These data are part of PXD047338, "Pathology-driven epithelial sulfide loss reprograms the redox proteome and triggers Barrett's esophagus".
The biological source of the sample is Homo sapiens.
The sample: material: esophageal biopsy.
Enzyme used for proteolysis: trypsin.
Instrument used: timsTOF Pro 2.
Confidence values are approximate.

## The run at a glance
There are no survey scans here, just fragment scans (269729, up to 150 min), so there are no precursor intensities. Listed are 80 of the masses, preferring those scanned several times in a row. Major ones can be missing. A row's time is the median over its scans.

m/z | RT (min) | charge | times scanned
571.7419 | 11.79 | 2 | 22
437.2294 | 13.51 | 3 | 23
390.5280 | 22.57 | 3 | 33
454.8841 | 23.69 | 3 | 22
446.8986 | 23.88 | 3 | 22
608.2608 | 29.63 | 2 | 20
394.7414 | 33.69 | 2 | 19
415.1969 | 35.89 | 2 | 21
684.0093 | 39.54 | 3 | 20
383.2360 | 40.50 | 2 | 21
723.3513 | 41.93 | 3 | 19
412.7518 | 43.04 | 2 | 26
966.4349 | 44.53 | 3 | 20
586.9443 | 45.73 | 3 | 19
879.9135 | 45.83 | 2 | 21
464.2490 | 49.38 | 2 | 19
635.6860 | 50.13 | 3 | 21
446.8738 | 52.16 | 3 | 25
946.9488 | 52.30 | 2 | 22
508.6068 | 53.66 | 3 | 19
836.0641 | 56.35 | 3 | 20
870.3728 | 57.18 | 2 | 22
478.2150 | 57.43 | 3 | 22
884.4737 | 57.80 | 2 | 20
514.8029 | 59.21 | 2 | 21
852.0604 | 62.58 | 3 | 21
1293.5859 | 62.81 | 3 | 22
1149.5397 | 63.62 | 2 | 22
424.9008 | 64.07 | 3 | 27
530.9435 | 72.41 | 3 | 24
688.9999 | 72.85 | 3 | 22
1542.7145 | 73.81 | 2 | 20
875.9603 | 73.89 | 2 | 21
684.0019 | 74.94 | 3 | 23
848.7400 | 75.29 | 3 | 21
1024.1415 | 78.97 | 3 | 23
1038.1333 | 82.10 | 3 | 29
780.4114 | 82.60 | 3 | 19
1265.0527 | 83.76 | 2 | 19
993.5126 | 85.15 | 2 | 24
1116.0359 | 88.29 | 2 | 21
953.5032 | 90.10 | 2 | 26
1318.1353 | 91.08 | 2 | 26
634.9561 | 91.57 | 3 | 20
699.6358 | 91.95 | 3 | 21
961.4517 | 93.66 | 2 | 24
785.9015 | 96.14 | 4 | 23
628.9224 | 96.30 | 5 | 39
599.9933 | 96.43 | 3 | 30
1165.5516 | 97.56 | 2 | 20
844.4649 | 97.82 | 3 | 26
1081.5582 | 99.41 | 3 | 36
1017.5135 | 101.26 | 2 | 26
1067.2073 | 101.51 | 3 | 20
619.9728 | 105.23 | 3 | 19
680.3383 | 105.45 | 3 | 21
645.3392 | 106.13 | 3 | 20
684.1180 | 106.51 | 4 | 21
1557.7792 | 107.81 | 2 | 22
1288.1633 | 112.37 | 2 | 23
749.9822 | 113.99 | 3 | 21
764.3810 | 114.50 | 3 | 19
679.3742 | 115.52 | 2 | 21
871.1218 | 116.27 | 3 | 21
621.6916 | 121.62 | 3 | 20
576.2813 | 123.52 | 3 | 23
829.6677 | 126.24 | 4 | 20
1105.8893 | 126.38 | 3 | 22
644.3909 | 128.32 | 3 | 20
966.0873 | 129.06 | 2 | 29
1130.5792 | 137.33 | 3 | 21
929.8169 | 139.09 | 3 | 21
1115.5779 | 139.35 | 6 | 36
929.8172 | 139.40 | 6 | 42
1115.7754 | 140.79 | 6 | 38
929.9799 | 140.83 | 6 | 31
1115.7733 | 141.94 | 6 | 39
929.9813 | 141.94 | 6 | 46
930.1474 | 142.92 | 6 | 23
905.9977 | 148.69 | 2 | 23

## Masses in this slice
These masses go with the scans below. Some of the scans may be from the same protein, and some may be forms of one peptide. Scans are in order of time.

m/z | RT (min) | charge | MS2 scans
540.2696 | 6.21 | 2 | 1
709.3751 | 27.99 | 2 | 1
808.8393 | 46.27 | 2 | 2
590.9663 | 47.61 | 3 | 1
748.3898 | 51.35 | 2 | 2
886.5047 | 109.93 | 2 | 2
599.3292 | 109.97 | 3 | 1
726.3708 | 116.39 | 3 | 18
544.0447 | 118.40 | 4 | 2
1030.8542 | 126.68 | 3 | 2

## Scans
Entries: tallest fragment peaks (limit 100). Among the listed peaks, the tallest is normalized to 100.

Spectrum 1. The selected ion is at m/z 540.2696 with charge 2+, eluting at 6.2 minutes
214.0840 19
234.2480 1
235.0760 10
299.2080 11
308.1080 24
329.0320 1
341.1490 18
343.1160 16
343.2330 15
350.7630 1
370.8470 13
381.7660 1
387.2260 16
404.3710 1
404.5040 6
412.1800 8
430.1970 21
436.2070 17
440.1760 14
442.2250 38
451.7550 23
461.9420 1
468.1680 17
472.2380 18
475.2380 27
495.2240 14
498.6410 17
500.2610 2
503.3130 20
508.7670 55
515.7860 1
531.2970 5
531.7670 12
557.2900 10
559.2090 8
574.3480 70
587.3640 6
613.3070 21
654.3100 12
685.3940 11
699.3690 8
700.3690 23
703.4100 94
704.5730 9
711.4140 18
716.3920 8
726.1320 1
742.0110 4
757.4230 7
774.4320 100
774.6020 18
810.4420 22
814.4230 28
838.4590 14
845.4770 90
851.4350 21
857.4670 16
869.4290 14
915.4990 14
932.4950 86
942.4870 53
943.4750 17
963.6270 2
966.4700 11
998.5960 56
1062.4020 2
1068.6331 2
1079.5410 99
Identified fragments: {"503.3130": "y4", "574.3480": "y5", "703.4100": "y6", "774.4320": "y7", "845.4770": "y8", "932.4950": "y9", "235.0760": "b2", "387.2260": "y3-NH3", "685.3940": "y6-H2O", "757.4230": "y7-NH3", "559.2090": "b6-H2O", "869.4290": "b9-CH4SO", "531.7670": "precursor-NH3^2", "1079.5410": "precursor", "299.2080": "internal AVK"}
Putative IDs:
- M[Oxidation]SAAEAVKEK	very high, 99%

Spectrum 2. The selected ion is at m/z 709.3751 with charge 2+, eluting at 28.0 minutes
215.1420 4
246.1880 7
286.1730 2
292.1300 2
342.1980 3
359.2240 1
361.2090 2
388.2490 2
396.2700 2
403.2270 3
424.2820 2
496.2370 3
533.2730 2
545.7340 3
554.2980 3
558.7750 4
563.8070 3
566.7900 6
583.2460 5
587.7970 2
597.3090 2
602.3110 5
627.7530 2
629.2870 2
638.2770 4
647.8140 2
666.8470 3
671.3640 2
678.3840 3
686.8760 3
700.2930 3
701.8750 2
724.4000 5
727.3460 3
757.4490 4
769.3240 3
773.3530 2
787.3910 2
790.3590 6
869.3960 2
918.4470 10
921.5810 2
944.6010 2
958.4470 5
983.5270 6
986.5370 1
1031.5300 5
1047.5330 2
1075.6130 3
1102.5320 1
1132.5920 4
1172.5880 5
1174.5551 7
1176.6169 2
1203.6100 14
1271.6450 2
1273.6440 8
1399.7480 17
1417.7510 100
Identified fragments: {"361.2090": "y3", "790.3590": "y7", "918.4470": "y8", "1031.5300": "y9", "1132.5920": "y10", "566.7900": "y10^2", "1203.6100": "y11", "602.3110": "y11^2", "215.1420": "b2", "286.1730": "b3", "757.4490": "b7", "1172.5880": "b11", "1271.6450": "b12", "1417.7510": "precursor"}
Putative IDs:
- TLATIKEQN[Deamidated]GDVK	high, 85%
- TLATIKEQ[Deamidated]NGDVK	very low, 10%

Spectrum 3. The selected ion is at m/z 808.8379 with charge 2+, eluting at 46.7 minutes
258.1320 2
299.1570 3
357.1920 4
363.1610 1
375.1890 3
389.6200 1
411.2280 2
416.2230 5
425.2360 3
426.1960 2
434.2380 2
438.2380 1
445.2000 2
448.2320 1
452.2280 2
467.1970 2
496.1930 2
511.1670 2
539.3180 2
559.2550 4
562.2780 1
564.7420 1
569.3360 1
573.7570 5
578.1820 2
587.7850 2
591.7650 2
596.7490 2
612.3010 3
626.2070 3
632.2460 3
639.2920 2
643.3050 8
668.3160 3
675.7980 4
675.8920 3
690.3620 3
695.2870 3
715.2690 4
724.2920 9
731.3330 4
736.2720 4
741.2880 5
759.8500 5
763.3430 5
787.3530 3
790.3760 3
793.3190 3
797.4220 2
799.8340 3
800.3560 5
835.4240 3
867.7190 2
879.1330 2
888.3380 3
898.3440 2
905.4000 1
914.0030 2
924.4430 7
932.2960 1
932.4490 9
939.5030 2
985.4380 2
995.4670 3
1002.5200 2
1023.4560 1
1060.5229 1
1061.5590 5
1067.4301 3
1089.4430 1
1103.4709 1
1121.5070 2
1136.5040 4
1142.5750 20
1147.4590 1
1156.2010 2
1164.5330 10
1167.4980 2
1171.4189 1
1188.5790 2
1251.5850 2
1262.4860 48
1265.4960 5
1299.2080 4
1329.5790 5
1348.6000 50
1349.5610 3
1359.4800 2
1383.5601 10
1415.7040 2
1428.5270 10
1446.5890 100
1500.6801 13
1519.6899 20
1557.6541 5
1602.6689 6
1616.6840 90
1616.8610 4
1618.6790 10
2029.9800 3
Identified fragments: {"416.2230": "y4", "741.2880": "y7", "888.3380": "y8", "1262.4860": "y11", "1446.5890": "y13", "643.3050": "y7-H3PO4", "1164.5330": "y11-H3PO4", "1348.6000": "y13-H3PO4", "715.2690": "y13-NH3^2", "731.3330": "y14-H3PO4^2", "434.2380": "b5-H2O", "1103.4709": "b11-H3PO4", "759.8500": "precursor-H3PO4^2", "799.8340": "precursor-H2O^2", "1616.6840": "precursor"}
Putative IDs:
- GLPSPYNM[Oxidation]SS[Phospho]APGSR	very low, 25%
- GLPSPYNM[Oxidation]S[Phospho]SAPGSR	very low, 20%
- GLPSPYNM[Oxidation]SSAPGS[Phospho]R	very low, 10%

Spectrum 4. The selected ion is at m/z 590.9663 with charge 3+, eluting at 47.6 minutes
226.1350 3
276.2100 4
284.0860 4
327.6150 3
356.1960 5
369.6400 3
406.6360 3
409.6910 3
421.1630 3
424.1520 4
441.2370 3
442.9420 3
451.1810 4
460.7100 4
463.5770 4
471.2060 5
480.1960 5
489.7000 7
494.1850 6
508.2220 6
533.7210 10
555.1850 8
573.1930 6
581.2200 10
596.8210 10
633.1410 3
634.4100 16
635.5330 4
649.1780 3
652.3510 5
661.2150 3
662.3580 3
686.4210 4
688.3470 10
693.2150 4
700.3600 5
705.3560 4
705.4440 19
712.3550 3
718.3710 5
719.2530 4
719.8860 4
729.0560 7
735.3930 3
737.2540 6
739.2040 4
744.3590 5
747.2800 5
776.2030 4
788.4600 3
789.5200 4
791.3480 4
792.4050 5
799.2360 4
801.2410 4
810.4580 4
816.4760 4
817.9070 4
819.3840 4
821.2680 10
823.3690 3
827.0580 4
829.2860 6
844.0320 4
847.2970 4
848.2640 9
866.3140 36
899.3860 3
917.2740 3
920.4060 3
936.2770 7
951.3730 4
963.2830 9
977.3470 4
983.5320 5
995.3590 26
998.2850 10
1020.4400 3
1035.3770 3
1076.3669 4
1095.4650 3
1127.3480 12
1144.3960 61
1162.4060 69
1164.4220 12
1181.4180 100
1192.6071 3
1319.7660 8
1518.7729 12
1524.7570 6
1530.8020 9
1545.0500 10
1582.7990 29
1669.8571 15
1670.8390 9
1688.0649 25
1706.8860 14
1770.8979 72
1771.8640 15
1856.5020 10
Identified fragments: {"634.4100": "y5", "705.4440": "y6", "1192.6071": "y10", "596.8210": "y10^2", "718.3710": "y12^2", "1582.7990": "y13", "1669.8571": "y14", "451.1810": "b4", "791.3480": "b7", "533.7210": "b9^2", "652.3510": "y11-NH3^2"}
Putative IDs:
- TSFDKPDQM[Oxidation]AALFKR	high, 90%

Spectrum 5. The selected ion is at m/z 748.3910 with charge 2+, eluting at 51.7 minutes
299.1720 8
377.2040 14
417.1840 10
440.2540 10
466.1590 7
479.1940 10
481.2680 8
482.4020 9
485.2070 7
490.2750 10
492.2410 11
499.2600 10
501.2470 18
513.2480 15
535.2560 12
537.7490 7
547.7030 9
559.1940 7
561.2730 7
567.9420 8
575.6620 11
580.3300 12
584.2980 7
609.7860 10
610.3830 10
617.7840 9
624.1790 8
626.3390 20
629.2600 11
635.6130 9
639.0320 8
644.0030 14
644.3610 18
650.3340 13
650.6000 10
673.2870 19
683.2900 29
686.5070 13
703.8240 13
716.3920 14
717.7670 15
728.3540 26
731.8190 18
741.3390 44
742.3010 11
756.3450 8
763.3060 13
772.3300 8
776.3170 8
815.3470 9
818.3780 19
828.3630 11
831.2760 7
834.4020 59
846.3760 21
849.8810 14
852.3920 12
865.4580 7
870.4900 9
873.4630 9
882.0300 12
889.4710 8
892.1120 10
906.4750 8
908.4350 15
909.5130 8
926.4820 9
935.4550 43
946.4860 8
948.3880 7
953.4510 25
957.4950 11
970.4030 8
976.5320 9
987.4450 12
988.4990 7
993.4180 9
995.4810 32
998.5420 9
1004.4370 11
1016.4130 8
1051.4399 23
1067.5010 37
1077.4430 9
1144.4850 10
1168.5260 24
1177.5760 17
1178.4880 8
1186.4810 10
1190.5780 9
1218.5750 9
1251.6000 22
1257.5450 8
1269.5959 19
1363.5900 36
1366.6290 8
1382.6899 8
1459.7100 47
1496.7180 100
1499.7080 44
Identified fragments: {"650.3340": "y6", "953.4510": "y8", "1067.5010": "y9", "1269.5959": "y11", "1382.6899": "y12", "644.3610": "b6", "834.4020": "y7-H2O", "935.4550": "y8-H2O", "1251.6000": "y11-H2O"}
Putative IDs:
- ILTTNTW[Oxidation]SSELSK	high, 90%

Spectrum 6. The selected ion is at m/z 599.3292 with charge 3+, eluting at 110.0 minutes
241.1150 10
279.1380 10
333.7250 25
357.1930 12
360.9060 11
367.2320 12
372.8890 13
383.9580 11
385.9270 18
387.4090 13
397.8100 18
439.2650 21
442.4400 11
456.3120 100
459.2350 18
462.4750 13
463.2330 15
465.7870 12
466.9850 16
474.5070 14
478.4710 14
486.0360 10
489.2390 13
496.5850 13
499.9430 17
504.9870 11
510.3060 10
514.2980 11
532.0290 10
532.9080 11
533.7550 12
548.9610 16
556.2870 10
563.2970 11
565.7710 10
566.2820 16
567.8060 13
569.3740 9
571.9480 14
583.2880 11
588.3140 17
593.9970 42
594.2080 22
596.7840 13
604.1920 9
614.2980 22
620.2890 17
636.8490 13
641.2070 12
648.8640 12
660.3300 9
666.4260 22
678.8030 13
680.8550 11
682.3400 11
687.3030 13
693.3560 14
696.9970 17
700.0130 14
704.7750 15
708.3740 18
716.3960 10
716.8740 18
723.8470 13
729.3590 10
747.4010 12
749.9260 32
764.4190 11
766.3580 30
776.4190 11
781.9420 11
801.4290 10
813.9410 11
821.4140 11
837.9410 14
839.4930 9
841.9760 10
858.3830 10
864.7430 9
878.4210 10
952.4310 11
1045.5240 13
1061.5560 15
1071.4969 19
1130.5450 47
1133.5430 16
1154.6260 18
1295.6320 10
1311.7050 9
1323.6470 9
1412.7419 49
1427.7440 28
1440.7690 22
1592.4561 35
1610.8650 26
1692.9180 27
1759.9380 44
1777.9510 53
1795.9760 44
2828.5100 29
Identified fragments: none
Putative IDs: no peptide assigned

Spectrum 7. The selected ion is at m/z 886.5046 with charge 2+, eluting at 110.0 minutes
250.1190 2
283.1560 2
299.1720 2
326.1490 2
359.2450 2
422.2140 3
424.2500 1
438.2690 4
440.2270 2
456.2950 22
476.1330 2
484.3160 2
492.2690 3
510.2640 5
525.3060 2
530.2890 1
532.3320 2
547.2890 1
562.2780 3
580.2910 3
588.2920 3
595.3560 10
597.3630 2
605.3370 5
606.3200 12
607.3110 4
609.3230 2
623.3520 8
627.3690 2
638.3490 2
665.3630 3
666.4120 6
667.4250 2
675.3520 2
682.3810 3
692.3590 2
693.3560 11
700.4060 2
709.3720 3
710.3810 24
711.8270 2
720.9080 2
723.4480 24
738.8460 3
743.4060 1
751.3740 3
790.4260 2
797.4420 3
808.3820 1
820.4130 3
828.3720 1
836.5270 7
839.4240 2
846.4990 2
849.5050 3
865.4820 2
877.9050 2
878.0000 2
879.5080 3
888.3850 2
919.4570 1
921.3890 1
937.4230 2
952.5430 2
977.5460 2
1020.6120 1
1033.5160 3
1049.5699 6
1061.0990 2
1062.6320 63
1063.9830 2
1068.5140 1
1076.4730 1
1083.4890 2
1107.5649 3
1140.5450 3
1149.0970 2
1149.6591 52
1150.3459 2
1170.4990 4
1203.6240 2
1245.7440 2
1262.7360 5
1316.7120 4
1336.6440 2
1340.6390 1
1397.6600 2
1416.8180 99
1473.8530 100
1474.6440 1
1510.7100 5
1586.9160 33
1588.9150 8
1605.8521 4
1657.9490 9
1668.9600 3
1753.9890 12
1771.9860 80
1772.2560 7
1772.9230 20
Identified fragments: {"359.2450": "y3", "456.2950": "y4", "723.4480": "y7", "836.5270": "y8", "1062.6320": "y10", "1149.6591": "y11", "1262.7360": "y12", "1416.8180": "y14", "1473.8530": "y15", "1586.9160": "y16", "1657.9490": "y17", "299.1720": "b3", "510.2640": "b6", "623.3520": "b7", "710.3810": "b8", "1049.5699": "b11", "1203.6240": "b13", "1316.7120": "b14", "1245.7440": "y12-NH3", "700.4060": "y14-NH3^2", "605.3370": "b7-H2O", "606.3200": "b7-NH3", "692.3590": "b8-H2O", "693.3560": "b8-NH3", "919.4570": "b10-NH3", "595.3560": "a7", "878.0000": "precursor-NH3^2"}
Putative IDs:
- NALGPGLSPELGPLPALR	very high, 99%

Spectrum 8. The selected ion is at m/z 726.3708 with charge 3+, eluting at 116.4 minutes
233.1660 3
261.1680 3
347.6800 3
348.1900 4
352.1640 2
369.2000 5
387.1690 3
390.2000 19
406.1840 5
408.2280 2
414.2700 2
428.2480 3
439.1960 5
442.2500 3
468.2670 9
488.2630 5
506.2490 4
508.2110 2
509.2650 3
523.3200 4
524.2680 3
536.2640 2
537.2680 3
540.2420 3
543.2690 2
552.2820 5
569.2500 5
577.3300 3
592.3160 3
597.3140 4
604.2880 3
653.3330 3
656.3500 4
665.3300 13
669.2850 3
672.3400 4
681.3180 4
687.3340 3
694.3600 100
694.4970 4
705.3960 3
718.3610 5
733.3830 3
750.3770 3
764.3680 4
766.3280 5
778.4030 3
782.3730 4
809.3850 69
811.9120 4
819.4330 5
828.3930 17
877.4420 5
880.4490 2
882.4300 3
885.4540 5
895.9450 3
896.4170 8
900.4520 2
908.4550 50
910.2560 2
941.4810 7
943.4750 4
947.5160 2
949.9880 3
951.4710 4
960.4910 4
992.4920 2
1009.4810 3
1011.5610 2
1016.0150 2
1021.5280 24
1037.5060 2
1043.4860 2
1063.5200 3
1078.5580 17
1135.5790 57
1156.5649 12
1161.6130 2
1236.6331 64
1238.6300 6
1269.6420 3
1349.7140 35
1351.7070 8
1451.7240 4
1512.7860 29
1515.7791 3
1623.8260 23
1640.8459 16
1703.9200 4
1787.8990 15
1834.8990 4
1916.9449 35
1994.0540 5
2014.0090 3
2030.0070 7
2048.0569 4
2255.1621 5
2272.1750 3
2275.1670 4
Identified fragments: {"369.2000": "y3", "468.2670": "y4", "597.3140": "y5", "694.3600": "y6", "347.6800": "y6^2", "809.3850": "y7", "908.4550": "y8", "1021.5280": "y9", "1078.5580": "y10", "1135.5790": "y11", "1236.6331": "y12", "1349.7140": "y13", "1512.7860": "y14", "1640.8459": "y15", "1787.8990": "y16", "1916.9449": "y17", "2030.0070": "y18", "390.2000": "b3", "537.2680": "b4", "665.3300": "b5", "828.3930": "b6", "941.4810": "b7", "1156.5649": "b10", "1269.6420": "b11", "1623.8260": "y15-NH3", "811.9120": "y15-H2O^2", "885.4540": "y16-H2O^2", "949.9880": "y17-H2O^2", "1351.7070": "b12-NH3", "233.1660": "a2", "439.1960": "internal FQY", "552.2820": "internal FQYL"}
Putative IDs:
- FLEFQYLTGGLVDPEVHGR	very high, 99%

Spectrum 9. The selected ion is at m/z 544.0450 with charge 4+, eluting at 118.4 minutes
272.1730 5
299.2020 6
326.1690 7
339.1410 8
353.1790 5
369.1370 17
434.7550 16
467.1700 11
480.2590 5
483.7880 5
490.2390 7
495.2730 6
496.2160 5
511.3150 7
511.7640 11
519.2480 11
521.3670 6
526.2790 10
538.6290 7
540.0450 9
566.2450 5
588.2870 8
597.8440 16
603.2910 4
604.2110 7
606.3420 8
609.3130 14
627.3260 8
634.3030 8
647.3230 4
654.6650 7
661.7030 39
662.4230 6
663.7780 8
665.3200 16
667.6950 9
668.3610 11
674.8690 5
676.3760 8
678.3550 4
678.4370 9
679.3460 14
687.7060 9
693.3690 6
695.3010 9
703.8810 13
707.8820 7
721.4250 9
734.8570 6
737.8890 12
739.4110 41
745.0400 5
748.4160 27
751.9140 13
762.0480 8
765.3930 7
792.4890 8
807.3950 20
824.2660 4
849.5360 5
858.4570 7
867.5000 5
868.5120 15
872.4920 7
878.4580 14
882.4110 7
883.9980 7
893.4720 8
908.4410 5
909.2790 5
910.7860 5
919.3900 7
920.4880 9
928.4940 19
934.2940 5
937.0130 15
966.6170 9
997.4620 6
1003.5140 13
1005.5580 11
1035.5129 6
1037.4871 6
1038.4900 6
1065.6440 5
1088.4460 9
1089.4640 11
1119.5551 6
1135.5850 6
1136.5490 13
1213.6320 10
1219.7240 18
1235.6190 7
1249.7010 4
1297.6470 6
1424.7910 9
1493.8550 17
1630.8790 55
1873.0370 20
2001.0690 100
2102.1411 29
Identified fragments: {"739.4110": "y7", "867.5000": "y8", "483.7880": "y9^2", "1065.6440": "y10", "597.8440": "y11^2", "1493.8550": "y14", "1630.8790": "y15", "872.4920": "y16^2", "2001.0690": "y19", "667.6950": "y19^3", "2102.1411": "y20", "490.2390": "b10^2"}
Putative IDs:
- ATEGAIHAVEEVVKEVVGHAK	very high, 99%

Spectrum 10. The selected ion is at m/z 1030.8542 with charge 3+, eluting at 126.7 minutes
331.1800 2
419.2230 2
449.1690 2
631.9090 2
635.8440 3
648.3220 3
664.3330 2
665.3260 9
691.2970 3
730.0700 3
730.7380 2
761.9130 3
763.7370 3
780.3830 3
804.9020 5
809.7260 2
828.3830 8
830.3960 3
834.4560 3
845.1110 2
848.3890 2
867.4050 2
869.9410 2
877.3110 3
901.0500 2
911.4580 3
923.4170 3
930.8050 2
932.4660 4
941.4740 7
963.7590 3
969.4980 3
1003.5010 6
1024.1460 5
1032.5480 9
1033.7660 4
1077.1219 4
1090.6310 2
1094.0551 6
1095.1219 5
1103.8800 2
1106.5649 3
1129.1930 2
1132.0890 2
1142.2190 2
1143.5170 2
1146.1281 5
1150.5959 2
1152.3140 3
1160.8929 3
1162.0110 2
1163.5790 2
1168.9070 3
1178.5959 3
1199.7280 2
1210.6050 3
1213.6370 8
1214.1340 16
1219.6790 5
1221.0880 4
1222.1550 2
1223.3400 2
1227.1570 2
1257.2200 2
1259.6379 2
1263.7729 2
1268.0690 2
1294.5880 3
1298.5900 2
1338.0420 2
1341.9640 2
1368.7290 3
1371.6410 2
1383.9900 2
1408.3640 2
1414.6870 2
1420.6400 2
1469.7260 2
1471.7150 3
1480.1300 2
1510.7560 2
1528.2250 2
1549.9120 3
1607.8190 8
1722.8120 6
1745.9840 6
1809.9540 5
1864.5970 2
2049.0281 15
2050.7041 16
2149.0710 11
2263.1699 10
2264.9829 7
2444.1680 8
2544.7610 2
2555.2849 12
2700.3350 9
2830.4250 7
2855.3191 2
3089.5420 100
Identified fragments: {"1607.8190": "y14", "911.4580": "y16^2", "2049.0281": "y19", "2263.1699": "y21", "1132.0890": "y21^2", "1213.6370": "y22^2", "2830.4250": "y25", "665.3260": "b5", "828.3830": "b6", "941.4740": "b7", "1368.7290": "b12", "1214.1340": "y22^2 13C"}
Putative IDs:
- FLEFQYLTGGLVDPEVHGRISTE[Methyl]EAIR	very low, 10%
- FLEFQYLTGGLVDPEVHGRISTEE[Methyl]AIR	very low, 10%
- FLEFQYLTGGLVDPE[Methyl]VHGRISTEEAIR	very low, 10%
- FLEFQYLTGGLVDPEVHGR[Methyl]ISTEEAIR	very low, 10%

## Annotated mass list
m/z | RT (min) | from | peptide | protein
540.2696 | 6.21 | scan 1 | M[Oxidation]SAAEAVKEK | DSP
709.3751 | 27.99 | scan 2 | TLATIKEQN[Deamidated]GDVK (site uncertain) | PSMD12
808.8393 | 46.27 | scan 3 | GLPSPYNM[Oxidation]SS[Phospho]APGSR (only a guess) | DSP, if the peptide is right
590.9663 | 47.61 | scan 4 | TSFDKPDQM[Oxidation]AALFKR | NCKAP1
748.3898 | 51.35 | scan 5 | ILTTNTW[Oxidation]SSELSK | UGDH
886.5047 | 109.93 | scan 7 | NALGPGLSPELGPLPALR | LRRC47
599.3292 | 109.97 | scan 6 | unassigned | -
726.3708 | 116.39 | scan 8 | FLEFQYLTGGLVDPEVHGR | DSP
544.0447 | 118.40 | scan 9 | ATEGAIHAVEEVVKEVVGHAK | FAM25A
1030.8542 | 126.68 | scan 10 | FLEFQYLTGGLVDPEVHGRISTE[Methyl]EAIR (only a guess) | DSP, if the peptide is right

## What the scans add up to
- Scans 1 and 8: 2 peptides of Desmoplakin (DSP, P15924). These scans cover residues 2707-2716 and 2726-2744 of its 2871 residues. Scans 3 and 10 may belong here too.